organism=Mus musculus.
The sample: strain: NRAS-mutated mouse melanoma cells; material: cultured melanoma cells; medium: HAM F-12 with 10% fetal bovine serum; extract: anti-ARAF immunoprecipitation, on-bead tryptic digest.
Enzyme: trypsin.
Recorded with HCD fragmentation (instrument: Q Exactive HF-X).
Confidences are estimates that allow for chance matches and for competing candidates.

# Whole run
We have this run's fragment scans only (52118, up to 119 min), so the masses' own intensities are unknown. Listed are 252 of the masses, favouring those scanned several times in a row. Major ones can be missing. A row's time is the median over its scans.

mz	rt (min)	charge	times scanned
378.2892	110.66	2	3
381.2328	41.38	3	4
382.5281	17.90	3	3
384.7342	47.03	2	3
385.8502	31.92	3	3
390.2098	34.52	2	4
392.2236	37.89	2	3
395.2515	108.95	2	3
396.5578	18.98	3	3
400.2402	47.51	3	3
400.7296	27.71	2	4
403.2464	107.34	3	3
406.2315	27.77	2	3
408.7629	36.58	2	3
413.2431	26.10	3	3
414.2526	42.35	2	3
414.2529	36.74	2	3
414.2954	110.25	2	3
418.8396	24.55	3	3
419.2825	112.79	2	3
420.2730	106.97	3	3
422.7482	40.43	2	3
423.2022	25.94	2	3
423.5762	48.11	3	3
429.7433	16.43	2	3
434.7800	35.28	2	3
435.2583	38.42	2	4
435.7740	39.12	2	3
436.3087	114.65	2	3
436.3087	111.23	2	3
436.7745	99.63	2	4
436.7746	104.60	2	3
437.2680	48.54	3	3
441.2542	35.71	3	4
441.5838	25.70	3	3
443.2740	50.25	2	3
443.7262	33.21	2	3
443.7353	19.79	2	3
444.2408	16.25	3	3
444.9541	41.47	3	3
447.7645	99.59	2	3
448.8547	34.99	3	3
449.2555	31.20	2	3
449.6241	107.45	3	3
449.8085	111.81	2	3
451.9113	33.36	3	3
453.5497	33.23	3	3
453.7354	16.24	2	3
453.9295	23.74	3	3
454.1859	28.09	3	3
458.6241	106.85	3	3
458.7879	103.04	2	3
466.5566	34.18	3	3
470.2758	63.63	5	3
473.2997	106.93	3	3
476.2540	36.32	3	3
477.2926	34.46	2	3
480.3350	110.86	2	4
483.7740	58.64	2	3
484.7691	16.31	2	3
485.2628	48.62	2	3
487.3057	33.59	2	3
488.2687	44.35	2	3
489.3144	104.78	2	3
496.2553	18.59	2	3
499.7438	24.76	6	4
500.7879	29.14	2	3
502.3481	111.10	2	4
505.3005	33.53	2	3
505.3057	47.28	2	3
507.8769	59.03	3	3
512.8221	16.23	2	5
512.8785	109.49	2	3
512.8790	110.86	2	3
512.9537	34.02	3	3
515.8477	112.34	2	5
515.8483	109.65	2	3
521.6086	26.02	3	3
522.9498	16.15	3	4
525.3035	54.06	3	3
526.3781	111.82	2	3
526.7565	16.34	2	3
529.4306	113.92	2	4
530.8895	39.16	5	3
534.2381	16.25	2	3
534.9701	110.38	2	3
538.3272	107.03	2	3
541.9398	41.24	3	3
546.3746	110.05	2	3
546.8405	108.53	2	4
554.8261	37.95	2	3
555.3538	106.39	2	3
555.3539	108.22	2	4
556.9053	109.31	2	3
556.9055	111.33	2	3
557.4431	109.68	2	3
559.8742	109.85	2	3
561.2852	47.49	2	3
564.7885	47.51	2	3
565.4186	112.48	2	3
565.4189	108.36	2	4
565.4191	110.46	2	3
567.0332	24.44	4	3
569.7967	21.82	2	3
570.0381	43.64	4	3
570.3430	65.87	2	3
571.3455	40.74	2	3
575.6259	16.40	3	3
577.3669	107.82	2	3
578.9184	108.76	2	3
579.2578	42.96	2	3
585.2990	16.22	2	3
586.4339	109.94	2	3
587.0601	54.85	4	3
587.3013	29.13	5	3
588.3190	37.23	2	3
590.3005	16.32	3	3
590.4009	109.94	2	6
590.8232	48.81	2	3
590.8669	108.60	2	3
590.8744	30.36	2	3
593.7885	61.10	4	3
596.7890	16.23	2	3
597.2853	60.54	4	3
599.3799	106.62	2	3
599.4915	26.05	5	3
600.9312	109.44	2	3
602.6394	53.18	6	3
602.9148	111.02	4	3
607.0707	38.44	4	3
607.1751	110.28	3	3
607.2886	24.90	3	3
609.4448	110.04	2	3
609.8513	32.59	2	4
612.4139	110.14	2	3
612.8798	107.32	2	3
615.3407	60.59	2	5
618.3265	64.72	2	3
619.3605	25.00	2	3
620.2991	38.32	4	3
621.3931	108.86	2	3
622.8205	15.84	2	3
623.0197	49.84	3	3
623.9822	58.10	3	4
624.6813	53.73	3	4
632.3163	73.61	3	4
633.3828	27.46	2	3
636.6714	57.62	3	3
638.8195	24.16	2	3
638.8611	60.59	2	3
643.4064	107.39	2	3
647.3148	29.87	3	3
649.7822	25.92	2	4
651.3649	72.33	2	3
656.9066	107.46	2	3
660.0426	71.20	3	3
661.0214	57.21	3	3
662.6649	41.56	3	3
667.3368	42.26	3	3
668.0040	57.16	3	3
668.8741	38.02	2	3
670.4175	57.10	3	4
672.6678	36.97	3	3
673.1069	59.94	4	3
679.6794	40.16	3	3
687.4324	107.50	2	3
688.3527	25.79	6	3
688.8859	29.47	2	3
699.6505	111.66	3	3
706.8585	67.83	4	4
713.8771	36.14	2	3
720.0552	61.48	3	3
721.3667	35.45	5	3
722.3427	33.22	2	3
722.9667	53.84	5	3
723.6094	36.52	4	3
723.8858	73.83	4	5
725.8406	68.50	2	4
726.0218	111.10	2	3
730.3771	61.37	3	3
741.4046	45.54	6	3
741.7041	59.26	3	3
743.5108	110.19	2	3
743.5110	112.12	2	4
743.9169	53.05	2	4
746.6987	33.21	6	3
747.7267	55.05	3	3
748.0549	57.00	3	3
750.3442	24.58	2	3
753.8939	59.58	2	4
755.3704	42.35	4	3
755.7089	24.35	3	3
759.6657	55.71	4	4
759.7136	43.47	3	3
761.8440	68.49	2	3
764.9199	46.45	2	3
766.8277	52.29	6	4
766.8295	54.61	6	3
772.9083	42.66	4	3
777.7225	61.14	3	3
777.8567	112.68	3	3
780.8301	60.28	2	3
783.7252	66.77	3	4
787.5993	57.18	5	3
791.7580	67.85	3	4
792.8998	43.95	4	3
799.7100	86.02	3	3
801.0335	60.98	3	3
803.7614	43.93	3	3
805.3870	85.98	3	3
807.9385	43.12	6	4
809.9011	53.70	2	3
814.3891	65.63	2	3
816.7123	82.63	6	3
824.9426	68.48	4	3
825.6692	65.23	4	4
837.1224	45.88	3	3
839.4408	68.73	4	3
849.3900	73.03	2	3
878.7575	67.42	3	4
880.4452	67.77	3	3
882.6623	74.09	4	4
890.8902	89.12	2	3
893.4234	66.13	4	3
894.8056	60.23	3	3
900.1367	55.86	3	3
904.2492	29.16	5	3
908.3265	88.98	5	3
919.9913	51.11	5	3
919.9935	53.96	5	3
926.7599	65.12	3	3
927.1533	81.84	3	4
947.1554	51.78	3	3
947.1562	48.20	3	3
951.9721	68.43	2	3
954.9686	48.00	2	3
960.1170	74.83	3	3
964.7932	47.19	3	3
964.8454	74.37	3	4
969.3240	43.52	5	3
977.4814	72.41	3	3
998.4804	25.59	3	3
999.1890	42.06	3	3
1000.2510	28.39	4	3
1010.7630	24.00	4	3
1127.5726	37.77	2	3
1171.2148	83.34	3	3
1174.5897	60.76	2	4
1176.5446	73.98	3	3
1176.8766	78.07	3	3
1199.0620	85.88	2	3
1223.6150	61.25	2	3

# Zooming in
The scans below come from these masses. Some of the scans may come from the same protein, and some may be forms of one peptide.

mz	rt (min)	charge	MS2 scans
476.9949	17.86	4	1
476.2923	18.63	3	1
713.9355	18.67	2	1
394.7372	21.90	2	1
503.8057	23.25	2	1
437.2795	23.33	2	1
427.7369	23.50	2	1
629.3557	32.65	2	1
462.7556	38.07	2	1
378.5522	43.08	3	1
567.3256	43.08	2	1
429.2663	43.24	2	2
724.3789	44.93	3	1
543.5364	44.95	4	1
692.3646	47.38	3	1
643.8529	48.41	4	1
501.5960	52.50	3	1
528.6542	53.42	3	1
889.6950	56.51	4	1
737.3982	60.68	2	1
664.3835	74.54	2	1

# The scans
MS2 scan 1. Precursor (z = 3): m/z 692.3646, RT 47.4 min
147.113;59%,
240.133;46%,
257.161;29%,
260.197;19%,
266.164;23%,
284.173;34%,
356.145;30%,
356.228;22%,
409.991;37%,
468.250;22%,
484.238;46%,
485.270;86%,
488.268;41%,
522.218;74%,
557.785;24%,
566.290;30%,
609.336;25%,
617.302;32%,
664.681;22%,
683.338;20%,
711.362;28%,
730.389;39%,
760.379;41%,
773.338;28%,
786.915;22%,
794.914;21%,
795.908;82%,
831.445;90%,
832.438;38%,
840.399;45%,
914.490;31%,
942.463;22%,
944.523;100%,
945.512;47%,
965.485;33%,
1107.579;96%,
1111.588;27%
Annotated peaks:
| m/z | ion |
|---|---|
| 147.113 | y1 |
| 284.173 | y2 |
| 488.268 | y4 |
| 617.302 | y5 |
| 730.389 | y6 |
| 831.445 | y7 |
| 944.523 | y8 |
| 1107.579 | y9 |
| 795.908 | y13^2+ |
| 257.161 | b2 |
| 485.270 | b4 |
| 711.362 | b6 |
| 840.399 | b7 |
| 566.290 | b9^2+ |
| 266.164 | y2-H2O |
| 609.336 | y10-H2O^2+ |
| 786.915 | y13-H2O^2+ |
| 965.485 | y16-NH3^2+ |
| 240.133 | b2-NH3 |
| 468.250 | b4-NH3 |
| 557.785 | b9-NH3^2+ |
| 356.145 | PEE internal |
| 484.238 | PEEK internal |
Suggested sequence: KQEVPEEKYLTLEGFHK
Posterior probability: 0.99

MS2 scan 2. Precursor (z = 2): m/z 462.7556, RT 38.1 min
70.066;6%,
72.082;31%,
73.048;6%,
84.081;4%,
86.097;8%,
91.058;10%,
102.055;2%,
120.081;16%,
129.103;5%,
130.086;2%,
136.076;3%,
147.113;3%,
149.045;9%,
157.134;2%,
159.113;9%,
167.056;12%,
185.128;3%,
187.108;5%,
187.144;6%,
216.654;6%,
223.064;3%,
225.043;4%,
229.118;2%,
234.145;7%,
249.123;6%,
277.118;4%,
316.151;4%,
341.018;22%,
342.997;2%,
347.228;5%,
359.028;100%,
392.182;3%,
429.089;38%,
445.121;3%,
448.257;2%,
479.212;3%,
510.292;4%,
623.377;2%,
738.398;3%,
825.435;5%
Annotated peaks:
| m/z | ion |
|---|---|
| 147.113 | y1 |
| 234.145 | y2 |
| 347.228 | y3 |
| 510.292 | y4 |
| 623.377 | y5 |
| 738.398 | y6 |
| 825.435 | y7 |
| 187.108 | b2 |
| 129.103 | y1-H2O |
| 130.086 | y1-NH3 |
| 159.113 | a2 |
| 316.151 | SDI internal |
| 392.182 | DIY internal |
| 479.212 | SDIY internal |
| 72.082 | V immonium |
| 84.081 | K-NH3 immonium |
| 86.097 | L/I immonium |
| 136.076 | Y immonium |
Suggested sequence: VSDIYLSK
Posterior probability: 0.99

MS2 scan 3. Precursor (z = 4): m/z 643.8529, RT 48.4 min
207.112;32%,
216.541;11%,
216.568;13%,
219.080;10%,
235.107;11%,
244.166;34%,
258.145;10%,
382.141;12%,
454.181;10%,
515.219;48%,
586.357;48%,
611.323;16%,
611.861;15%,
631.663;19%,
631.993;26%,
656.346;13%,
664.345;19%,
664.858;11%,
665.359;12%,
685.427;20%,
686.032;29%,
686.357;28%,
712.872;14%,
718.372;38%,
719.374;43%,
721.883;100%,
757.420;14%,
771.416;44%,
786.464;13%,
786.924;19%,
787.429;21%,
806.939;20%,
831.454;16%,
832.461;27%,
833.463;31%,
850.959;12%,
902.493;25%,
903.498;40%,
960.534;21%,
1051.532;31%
Annotated peaks:
| m/z | ion |
|---|---|
| 244.166 | y2 |
| 586.357 | y6 |
| 685.427 | y7 |
| 786.464 | y8 |
| 960.534 | y10 |
| 664.858 | b13^2+ |
| 721.883 | b14^2+ |
| 771.416 | b15^2+ |
| 806.939 | b16^2+ |
| 656.346 | b13-NH3^2+ |
| 712.872 | b14-H2O^2+ |
| 258.145 | VAS internal |
| 665.359 | b13^2+ 13C |
Suggested sequence: KGLTVVTRSPDSSNVASSTVGTALPK
Posterior probability: 0.90
Probably co-isolated: SFM(+15.99)ALSQDIQK/2 at m/z 642.32, with b2 235.107, b3 382.141, y6 718.372, y7 831.454, y8 902.493

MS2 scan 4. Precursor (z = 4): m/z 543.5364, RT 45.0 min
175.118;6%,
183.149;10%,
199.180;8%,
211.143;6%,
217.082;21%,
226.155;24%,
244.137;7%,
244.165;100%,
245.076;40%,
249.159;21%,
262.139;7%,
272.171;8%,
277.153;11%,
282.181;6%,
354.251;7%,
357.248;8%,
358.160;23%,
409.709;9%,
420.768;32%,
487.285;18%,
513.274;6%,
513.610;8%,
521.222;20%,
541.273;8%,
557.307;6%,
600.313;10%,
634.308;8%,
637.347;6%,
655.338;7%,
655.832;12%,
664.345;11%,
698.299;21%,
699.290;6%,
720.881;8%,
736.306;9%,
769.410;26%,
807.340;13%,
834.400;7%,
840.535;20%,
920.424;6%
Annotated peaks:
| m/z | ion |
|---|---|
| 262.139 | y2 |
| 487.285 | y4 |
| 840.535 | y7 |
| 420.768 | y7^2+ |
| 600.313 | y10^2+ |
| 664.345 | y11^2+ |
| 720.881 | y12^2+ |
| 769.410 | y13^2+ |
| 513.274 | y13^3+ |
| 245.076 | b2 |
| 358.160 | b3 |
| 521.222 | b4 |
| 634.308 | b5 |
| 655.338 | y11-H2O^2+ |
| 655.832 | y11-NH3^2+ |
| 834.400 | b14-NH3^2+ |
| 217.082 | a2 |
| 183.149 | IP-CO internal |
| 211.143 | IP internal |
| 226.155 | PK internal |
| 249.159 | IY-CO internal |
| 277.153 | IY internal |
| 354.251 | PKK internal |
| 698.299 | PLQDED internal |
| 513.610 | y13^3+ 13C |
Suggested sequence: DEIYIPLQDEDPKKPKDK
Posterior probability: 0.99

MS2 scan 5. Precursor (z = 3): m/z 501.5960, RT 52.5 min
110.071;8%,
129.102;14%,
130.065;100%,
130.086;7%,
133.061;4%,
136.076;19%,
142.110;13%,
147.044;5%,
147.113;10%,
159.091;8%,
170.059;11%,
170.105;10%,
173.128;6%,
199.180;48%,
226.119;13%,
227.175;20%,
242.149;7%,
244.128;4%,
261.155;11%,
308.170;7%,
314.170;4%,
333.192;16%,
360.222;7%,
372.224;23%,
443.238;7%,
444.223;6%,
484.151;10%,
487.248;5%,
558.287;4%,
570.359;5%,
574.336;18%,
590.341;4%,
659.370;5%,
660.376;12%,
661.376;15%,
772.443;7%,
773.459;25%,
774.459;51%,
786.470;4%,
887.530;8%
Annotated peaks:
| m/z | ion |
|---|---|
| 147.113 | y1 |
| 333.192 | y2 |
| 574.336 | y4 |
| 774.459 | y6 |
| 308.170 | b3 |
| 129.102 | y1-H2O |
| 130.086 | y1-NH3 |
| 443.238 | y3-H2O |
| 444.223 | y3-NH3 |
| 110.071 | H immonium |
| 136.076 | Y immonium |
| 159.091 | W immonium |
Suggested sequence: AVHYNGSSLLQWK
Posterior probability: 0.90

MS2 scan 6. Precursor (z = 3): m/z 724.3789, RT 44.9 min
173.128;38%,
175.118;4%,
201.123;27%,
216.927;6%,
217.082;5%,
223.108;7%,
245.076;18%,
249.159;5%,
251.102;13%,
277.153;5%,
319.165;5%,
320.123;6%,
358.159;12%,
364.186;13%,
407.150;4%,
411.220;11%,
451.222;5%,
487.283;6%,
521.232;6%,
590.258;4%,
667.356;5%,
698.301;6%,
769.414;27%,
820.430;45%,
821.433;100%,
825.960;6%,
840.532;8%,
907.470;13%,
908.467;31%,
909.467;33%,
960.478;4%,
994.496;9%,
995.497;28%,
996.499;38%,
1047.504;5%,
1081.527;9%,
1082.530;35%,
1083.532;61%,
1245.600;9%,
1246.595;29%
Same neutral mass as scan 4, in a different charge state and at about the same time. The peaks in common include that scan's b2, b3, b4, y4, y7 and y13^2+.
Annotated peaks:
| m/z | ion |
|---|---|
| 487.283 | y4 |
| 840.532 | y7 |
| 769.414 | y13^2+ |
| 825.960 | y14^2+ |
| 245.076 | b2 |
| 358.159 | b3 |
| 521.232 | b4 |
| 217.082 | a2 |
Suggested sequence: DEIYIPLQDEDPKKPKDK
Posterior probability: 0.90
Probably co-isolated: SLYSSSPGGAYVTR/2 at m/z 722.86, with y1 175.118, b2 201.123, b3 364.186, b4 451.222, y8 820.430, y10 994.496, y11 1081.527

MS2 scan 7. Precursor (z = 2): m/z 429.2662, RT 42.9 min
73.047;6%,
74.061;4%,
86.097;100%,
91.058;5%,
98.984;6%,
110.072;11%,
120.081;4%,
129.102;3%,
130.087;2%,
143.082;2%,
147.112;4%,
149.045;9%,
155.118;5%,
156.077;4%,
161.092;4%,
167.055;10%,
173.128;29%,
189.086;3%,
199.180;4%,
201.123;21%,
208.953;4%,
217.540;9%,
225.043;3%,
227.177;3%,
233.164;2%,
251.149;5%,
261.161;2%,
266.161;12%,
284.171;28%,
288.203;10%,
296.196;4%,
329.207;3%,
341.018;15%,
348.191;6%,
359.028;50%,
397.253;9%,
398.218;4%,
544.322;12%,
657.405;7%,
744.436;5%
Annotated peaks:
| m/z | ion |
|---|---|
| 147.112 | y1 |
| 284.171 | y2 |
| 397.253 | y3 |
| 544.322 | y4 |
| 657.405 | y5 |
| 329.207 | y5^2+ |
| 744.436 | y6 |
| 201.123 | b2 |
| 129.102 | y1-H2O |
| 130.087 | y1-NH3 |
| 266.161 | y2-H2O |
| 296.196 | b3-H2O |
| 173.128 | a2 |
| 233.164 | IF-CO internal |
| 251.149 | IH internal |
| 261.161 | IF internal |
| 348.191 | SIF internal |
| 398.218 | FIH internal |
| 86.097 | L/I immonium |
| 110.072 | H immonium |
| 120.081 | F immonium |
Suggested sequence: LSIFIHK
Posterior probability: 0.99

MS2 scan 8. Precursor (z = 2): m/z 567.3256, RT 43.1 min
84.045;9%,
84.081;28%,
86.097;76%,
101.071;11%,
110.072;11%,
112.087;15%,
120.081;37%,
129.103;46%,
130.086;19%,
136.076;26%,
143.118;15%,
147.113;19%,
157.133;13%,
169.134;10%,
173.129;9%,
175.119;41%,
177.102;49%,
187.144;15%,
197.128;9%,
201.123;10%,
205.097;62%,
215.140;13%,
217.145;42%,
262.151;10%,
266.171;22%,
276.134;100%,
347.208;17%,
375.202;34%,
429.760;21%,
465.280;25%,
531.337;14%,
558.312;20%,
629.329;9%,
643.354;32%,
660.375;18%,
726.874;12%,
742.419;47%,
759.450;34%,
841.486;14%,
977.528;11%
Annotated peaks:
| m/z | ion |
|---|---|
| 175.119 | y1 |
| 262.151 | y2 |
| 531.337 | y4 |
| 660.375 | y5 |
| 759.450 | y6 |
| 429.760 | y7^2+ |
| 465.280 | y8^2+ |
| 205.097 | b2 |
| 276.134 | b3 |
| 375.202 | b4 |
| 643.354 | y5-NH3 |
| 742.419 | y6-NH3 |
| 841.486 | y7-NH3 |
| 177.102 | a2 |
| 347.208 | a4 |
| 558.312 | precursor-H2O^2+ |
| 84.045 | E-H2O immonium |
| 86.097 | L/I immonium |
| 112.087 | R-NH3 immonium |
| 120.081 | F immonium |
Suggested sequence: GFAVVEIRSR
Posterior probability: 0.99

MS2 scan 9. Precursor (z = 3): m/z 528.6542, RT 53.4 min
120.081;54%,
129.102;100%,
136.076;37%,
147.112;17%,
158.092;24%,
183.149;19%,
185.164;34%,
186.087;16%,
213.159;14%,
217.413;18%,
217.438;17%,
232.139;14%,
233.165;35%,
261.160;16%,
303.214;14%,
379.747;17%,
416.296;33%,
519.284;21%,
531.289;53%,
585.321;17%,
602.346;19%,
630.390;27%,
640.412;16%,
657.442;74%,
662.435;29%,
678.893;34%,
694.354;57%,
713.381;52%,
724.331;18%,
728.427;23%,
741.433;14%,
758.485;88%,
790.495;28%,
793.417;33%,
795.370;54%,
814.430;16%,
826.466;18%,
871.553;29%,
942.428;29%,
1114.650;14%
Annotated peaks:
| m/z | ion |
|---|---|
| 147.112 | y1 |
| 303.214 | y2 |
| 416.296 | y3 |
| 657.442 | y5 |
| 758.485 | y6 |
| 379.747 | y6^2+ |
| 1114.650 | y9 |
| 678.893 | y11^2+ |
| 728.427 | y12^2+ |
| 585.321 | b5 |
| 713.381 | b6 |
| 826.466 | b7 |
| 129.102 | y1-H2O |
| 640.412 | y5-NH3 |
| 519.284 | b9-H2O^2+ |
Suggested sequence: KVLEDQLTQILRK
Posterior probability: 0.99

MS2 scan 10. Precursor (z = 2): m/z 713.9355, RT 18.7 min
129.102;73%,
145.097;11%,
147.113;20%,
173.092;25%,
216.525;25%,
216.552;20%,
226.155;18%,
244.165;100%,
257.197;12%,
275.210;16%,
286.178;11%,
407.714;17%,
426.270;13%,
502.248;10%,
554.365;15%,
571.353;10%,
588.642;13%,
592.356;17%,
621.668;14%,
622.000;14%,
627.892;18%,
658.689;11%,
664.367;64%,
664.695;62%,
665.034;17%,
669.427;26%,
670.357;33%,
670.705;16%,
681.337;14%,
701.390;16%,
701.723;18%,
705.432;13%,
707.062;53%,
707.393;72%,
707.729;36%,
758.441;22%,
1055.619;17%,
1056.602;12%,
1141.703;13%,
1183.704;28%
Annotated peaks:
| m/z | ion |
|---|---|
| 147.113 | y1 |
| 244.165 | y2 |
| 669.427 | y6 |
| 1141.703 | y10 |
| 571.353 | y10^2+ |
| 627.892 | y11^2+ |
| 173.092 | b2 |
| 286.178 | b3 |
| 502.248 | b5 |
| 758.441 | b7 |
| 1183.704 | b11 |
| 592.356 | b11^2+ |
| 129.102 | y1-H2O |
| 226.155 | y2-H2O |
| 554.365 | y5-H2O |
| 145.097 | a2 |
| 426.270 | KPTV internal |
Suggested sequence: TALSEKKPTVKPK
Posterior probability: 0.99

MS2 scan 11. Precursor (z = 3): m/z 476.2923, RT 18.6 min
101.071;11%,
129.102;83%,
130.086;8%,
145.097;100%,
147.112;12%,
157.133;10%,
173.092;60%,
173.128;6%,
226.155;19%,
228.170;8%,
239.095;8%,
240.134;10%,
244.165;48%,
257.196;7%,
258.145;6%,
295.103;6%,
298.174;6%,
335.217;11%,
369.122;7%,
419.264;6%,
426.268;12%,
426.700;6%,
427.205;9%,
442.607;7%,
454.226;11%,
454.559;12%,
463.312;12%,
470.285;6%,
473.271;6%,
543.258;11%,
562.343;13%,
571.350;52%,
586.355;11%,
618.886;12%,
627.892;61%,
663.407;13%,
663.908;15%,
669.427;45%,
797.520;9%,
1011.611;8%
Same neutral mass as scan 10, at another charge and at about the same time. The peaks in common include scan 10's b2, y1, y2, y6, y10^2+ and y11^2+.
Annotated peaks:
| m/z | ion |
|---|---|
| 147.112 | y1 |
| 244.165 | y2 |
| 669.427 | y6 |
| 335.217 | y6^2+ |
| 797.520 | y7 |
| 463.312 | y8^2+ |
| 571.350 | y10^2+ |
| 627.892 | y11^2+ |
| 663.407 | y12^2+ |
| 442.607 | y12^3+ |
| 173.092 | b2 |
| 129.102 | y1-H2O |
| 130.086 | y1-NH3 |
| 226.155 | y2-H2O |
| 562.343 | y10-H2O^2+ |
| 618.886 | y11-H2O^2+ |
| 145.097 | a2 |
| 470.285 | precursor-H2O^3+ |
| 228.170 | VK internal |
| 240.134 | EK-H2O internal |
| 257.196 | KK internal |
| 258.145 | EK internal |
| 298.174 | PTV internal |
| 426.268 | KPTV internal |
| 473.271 | SEKK internal |
| 663.908 | y12^2+ 13C |
Suggested sequence: TALSEKKPTVKPK
Posterior probability: 0.99

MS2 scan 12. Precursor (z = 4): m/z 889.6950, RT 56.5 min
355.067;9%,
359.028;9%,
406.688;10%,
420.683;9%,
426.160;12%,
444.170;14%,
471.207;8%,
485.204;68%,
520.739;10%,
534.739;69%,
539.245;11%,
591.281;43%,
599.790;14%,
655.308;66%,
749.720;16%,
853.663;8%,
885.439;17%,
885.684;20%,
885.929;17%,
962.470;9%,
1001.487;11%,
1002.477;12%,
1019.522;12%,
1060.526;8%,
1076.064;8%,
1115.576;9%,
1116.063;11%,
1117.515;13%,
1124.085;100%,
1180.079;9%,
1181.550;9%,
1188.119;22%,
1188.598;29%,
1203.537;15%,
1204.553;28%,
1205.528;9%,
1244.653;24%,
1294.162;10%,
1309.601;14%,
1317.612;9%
Annotated peaks:
| m/z | ion |
|---|---|
| 962.470 | y18^2+ |
| 1124.085 | y21^2+ |
| 749.720 | y21^3+ |
| 1188.119 | y22^2+ |
| 1244.653 | y23^2+ |
| 420.683 | b7^2+ |
| 485.204 | b8^2+ |
| 534.739 | b9^2+ |
| 1181.550 | b10 |
| 591.281 | b10^2+ |
| 1309.601 | b11 |
| 655.308 | b11^2+ |
| 1115.576 | y21-NH3^2+ |
| 885.439 | precursor-NH3^4+ |
| 885.684 | precursor-NH3^4+ 13C |
| 885.929 | precursor-NH3^4+ 13C2 |
Suggested sequence: REDQSSHEVLQPLLSSSEGRPFRLGTGANMEK
Posterior probability: 0.60

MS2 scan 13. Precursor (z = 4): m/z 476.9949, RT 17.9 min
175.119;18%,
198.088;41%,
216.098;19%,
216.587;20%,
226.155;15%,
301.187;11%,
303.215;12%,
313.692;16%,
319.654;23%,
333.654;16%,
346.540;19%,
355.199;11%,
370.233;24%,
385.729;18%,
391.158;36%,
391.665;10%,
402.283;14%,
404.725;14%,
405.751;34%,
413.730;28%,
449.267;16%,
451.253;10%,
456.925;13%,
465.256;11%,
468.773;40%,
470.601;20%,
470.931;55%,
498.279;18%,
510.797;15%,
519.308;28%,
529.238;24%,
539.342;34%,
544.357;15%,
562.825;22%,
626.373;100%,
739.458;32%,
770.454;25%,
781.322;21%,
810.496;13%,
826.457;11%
Annotated peaks: no ion series assigned
Suggested sequence: not identified

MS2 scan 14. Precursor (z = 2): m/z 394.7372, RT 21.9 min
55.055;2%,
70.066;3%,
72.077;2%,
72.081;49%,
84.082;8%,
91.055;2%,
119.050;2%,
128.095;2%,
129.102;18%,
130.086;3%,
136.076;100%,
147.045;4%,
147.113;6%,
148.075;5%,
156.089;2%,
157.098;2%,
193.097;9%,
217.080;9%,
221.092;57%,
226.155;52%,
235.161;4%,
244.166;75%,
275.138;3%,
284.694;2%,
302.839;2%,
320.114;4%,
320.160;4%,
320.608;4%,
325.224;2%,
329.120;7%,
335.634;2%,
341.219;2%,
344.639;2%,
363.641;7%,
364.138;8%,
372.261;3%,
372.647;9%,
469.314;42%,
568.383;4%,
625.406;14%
Annotated peaks:
| m/z | ion |
|---|---|
| 147.113 | y1 |
| 244.166 | y2 |
| 372.261 | y3 |
| 469.314 | y4 |
| 235.161 | y4^2+ |
| 568.383 | y5 |
| 284.694 | y5^2+ |
| 625.406 | y6 |
| 221.092 | b2 |
| 320.160 | b3 |
| 129.102 | y1-H2O |
| 130.086 | y1-NH3 |
| 226.155 | y2-H2O |
| 193.097 | a2 |
| 157.098 | GV internal |
| 325.224 | VPK internal |
| 70.066 | P immonium |
| 72.081 | V immonium |
| 84.082 | K-NH3 immonium |
| 136.076 | Y immonium |
Suggested sequence: YGVPKPK
Posterior probability: 0.99

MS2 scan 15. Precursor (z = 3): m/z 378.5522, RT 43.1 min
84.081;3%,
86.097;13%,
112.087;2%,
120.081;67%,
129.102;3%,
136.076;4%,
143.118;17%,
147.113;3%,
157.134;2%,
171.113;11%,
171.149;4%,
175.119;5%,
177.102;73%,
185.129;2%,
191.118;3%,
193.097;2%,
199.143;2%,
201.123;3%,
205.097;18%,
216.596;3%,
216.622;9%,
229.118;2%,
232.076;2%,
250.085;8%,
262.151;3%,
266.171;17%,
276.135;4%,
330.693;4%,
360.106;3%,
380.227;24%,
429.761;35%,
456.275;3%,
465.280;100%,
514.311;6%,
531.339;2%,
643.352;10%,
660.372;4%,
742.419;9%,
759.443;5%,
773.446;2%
The same neutral mass as scan 8, in a different charge state and at about the same time. The peaks in common include that scan's b3, y1, y2, y4, y5, y6, y7^2+ and y8^2+.
Annotated peaks:
| m/z | ion |
|---|---|
| 175.119 | y1 |
| 262.151 | y2 |
| 531.339 | y4 |
| 266.171 | y4^2+ |
| 660.372 | y5 |
| 330.693 | y5^2+ |
| 759.443 | y6 |
| 380.227 | y6^2+ |
| 429.761 | y7^2+ |
| 465.280 | y8^2+ |
| 205.097 | b2 |
| 276.135 | b3 |
| 514.311 | y4-NH3 |
| 643.352 | y5-NH3 |
| 742.419 | y6-NH3 |
| 456.275 | y8-H2O^2+ |
| 177.102 | a2 |
| 143.118 | AV-CO internal |
| 171.113 | AV internal |
| 171.149 | VV-CO internal |
| 199.143 | VV internal |
| 201.123 | VE-CO internal |
| 229.118 | VE internal |
| 86.097 | L/I immonium |
| 112.087 | R-NH3 immonium |
| 120.081 | F immonium |
Suggested sequence: GFAVVEIRSR
Posterior probability: 0.99

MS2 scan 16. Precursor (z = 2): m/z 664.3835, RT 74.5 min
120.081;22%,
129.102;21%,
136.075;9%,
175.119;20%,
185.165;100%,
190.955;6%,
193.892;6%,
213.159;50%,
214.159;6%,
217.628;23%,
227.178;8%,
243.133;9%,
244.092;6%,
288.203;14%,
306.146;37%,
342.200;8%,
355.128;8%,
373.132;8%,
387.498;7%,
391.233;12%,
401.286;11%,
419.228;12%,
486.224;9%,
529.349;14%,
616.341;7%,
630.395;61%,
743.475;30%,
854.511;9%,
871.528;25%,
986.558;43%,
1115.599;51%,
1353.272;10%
Annotated peaks:
| m/z | ion |
|---|---|
| 175.119 | y1 |
| 288.203 | y2 |
| 401.286 | y3 |
| 529.349 | y4 |
| 630.395 | y5 |
| 743.475 | y6 |
| 871.528 | y7 |
| 986.558 | y8 |
| 1115.599 | y9 |
| 213.159 | b2 |
| 342.200 | b3 |
| 854.511 | y7-NH3 |
| 185.165 | a2 |
| 243.133 | LE internal |
| 244.092 | DQ internal |
| 373.132 | EDQ internal |
Suggested sequence: VLEDQLTQILR
Posterior probability: 0.99

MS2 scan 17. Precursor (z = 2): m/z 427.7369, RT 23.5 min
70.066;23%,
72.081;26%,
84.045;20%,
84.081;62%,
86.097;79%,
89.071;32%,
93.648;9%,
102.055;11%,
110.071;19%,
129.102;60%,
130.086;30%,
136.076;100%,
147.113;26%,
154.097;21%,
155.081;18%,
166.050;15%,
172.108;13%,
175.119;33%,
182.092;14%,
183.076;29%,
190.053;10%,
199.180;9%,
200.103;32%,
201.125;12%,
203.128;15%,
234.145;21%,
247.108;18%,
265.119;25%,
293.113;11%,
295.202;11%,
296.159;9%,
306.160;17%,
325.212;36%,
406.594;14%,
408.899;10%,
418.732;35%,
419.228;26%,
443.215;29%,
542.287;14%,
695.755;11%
Annotated peaks:
| m/z | ion |
|---|---|
| 175.119 | y1 |
| 306.160 | y2 |
| 443.215 | y3 |
| 542.287 | y4 |
| 200.103 | b2 |
| 182.092 | b2-H2O |
| 183.076 | b2-NH3 |
| 296.159 | b3-NH3 |
| 172.108 | a2 |
| 418.732 | precursor-H2O^2+ |
| 419.228 | precursor-NH3^2+ |
| 72.081 | V immonium |
| 84.045 | Q-NH3 immonium |
| 86.097 | L/I immonium |
| 110.071 | H immonium |
Suggested sequence: QALVHMR
Posterior probability: 0.98

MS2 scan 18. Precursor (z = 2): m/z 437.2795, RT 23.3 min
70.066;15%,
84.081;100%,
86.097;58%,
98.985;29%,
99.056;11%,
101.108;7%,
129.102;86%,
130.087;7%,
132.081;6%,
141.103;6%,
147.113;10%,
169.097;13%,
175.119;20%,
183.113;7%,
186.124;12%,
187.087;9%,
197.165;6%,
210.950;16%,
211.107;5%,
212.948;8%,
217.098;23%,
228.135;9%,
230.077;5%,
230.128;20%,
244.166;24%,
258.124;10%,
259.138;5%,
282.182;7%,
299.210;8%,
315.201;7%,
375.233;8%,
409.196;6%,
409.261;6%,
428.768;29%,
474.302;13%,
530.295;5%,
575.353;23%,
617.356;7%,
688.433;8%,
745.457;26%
Annotated peaks:
| m/z | ion |
|---|---|
| 175.119 | y1 |
| 375.233 | y3 |
| 474.302 | y4 |
| 575.353 | y5 |
| 688.433 | y6 |
| 745.457 | y7 |
| 186.124 | b2 |
| 299.210 | b3 |
| 259.138 | y2-NH3 |
| 169.097 | b2-NH3 |
| 282.182 | b3-NH3 |
| 101.108 | a1 |
| 428.768 | precursor-NH3^2+ |
| 84.081 | K-NH3 immonium |
| 86.097 | L/I immonium |
Suggested sequence: KGLTVVTR
Posterior probability: 0.99

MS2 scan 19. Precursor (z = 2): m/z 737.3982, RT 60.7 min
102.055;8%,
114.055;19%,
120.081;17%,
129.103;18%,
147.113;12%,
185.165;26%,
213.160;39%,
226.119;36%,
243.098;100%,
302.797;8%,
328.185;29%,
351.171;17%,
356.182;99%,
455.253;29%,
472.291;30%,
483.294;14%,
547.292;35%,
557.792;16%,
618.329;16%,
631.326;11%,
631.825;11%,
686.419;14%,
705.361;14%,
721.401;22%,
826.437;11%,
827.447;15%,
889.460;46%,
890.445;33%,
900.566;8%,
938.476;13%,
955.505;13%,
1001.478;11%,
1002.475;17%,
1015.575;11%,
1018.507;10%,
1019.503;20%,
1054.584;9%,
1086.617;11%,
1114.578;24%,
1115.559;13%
Annotated peaks:
| m/z | ion |
|---|---|
| 472.291 | y4 |
| 686.419 | y6 |
| 900.566 | y8 |
| 1015.575 | y9 |
| 1086.617 | y10 |
| 455.253 | y4-NH3 |
Suggested sequence: TSQAADTLTIPLSR
Posterior probability: 0.90

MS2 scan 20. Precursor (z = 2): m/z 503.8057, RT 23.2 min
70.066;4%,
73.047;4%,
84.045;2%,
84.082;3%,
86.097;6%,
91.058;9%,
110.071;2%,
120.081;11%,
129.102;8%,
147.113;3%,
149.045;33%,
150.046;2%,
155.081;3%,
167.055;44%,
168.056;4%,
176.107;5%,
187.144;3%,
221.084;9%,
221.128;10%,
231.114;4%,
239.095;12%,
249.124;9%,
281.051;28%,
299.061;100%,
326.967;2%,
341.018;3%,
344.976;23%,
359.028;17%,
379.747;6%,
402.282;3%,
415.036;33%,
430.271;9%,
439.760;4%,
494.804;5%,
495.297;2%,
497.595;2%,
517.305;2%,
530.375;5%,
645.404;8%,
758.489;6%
Annotated peaks:
| m/z | ion |
|---|---|
| 147.113 | y1 |
| 402.282 | y3 |
| 530.375 | y4 |
| 645.404 | y5 |
| 758.489 | y6 |
| 379.747 | y6^2+ |
| 430.271 | y7^2+ |
| 249.124 | b2 |
| 129.102 | y1-H2O |
| 231.114 | b2-H2O |
| 221.128 | a2 |
| 494.804 | precursor-H2O^2+ |
| 495.297 | precursor-NH3^2+ |
| 84.082 | K-NH3 immonium |
| 86.097 | L/I immonium |
| 120.081 | F immonium |
Suggested sequence: FTIDKVRK
Posterior probability: 0.99

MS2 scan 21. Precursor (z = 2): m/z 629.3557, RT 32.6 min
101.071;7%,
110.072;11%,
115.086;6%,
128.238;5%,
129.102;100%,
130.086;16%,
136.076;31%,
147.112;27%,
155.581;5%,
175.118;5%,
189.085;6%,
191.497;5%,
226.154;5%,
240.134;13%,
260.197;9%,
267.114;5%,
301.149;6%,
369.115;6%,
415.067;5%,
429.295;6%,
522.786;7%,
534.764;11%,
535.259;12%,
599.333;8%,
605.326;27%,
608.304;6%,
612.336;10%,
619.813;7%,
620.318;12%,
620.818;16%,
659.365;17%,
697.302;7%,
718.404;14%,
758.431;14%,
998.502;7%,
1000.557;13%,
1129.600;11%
Annotated peaks:
| m/z | ion |
|---|---|
| 147.112 | y1 |
| 260.197 | y2 |
| 659.365 | y6 |
| 758.431 | y7 |
| 1000.557 | y9 |
| 1129.600 | y10 |
| 599.333 | b5 |
| 998.502 | b9 |
| 129.102 | y1-H2O |
| 130.086 | y1-NH3 |
| 240.134 | b2-H2O |
| 101.071 | Q immonium |
Suggested sequence: KEELVAEQAIK
Posterior probability: 0.85
Lower-ranked matches: KEELVAEQALK - 0.15

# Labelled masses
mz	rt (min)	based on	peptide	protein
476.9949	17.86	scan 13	unlabelled	-
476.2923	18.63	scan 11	TALSEKKPTVKPK	Hectd4
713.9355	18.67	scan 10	TALSEKKPTVKPK	Hectd4
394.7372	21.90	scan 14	YGVPKPK	Hectd4
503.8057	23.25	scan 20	FTIDKVRK	Hectd4
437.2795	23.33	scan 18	KGLTVVTR	Hectd4
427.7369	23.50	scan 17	QALVHMR	Hectd4
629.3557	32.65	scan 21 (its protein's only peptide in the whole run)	KEELVAEQAIK	Bzw1 (or a close relative) (rests on one peptide)
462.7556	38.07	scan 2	VSDIYLSK	Hectd4
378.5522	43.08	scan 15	GFAVVEIRSR	Hectd4
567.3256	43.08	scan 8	GFAVVEIRSR	Hectd4
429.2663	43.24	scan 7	LSIFIHK	Hectd4
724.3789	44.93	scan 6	DEIYIPLQDEDPKKPKDK	Hectd4
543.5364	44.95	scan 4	DEIYIPLQDEDPKKPKDK	Hectd4
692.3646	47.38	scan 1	KQEVPEEKYLTLEGFHK	Hectd4
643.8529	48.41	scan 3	KGLTVVTRSPDSSNVASSTVGTALPK	Hectd4
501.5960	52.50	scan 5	AVHYNGSSLLQWK	Hectd4
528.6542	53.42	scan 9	KVLEDQLTQILRK	Hectd4
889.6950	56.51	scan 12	REDQSSHEVLQPLLSSSEGRPFRLGTGANMEK (uncertain)	Hectd4, if the peptide is right
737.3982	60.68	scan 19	TSQAADTLTIPLSR	Hectd4
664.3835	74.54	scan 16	VLEDQLTQILR	Hectd4

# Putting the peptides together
- Scans 1, 2, 3, 4, 5, 6, 7, 8, 9, 10, 11, 14, 15, 16, 17, 18, 19 and 20: 15 peptides of HECT domain E3 ubiquitin protein ligase 4 (Hectd4, E9Q2E4). These scans cover residues 1620-1626, 1952-1958, 2209-2222, 2467-2479, 2750-2782, 3431-3448, 3589-3598, 3699-3706, 3730-3749, 3791-3803 and 3822-3838 of its 4418 residues. Scan 12 may belong here too.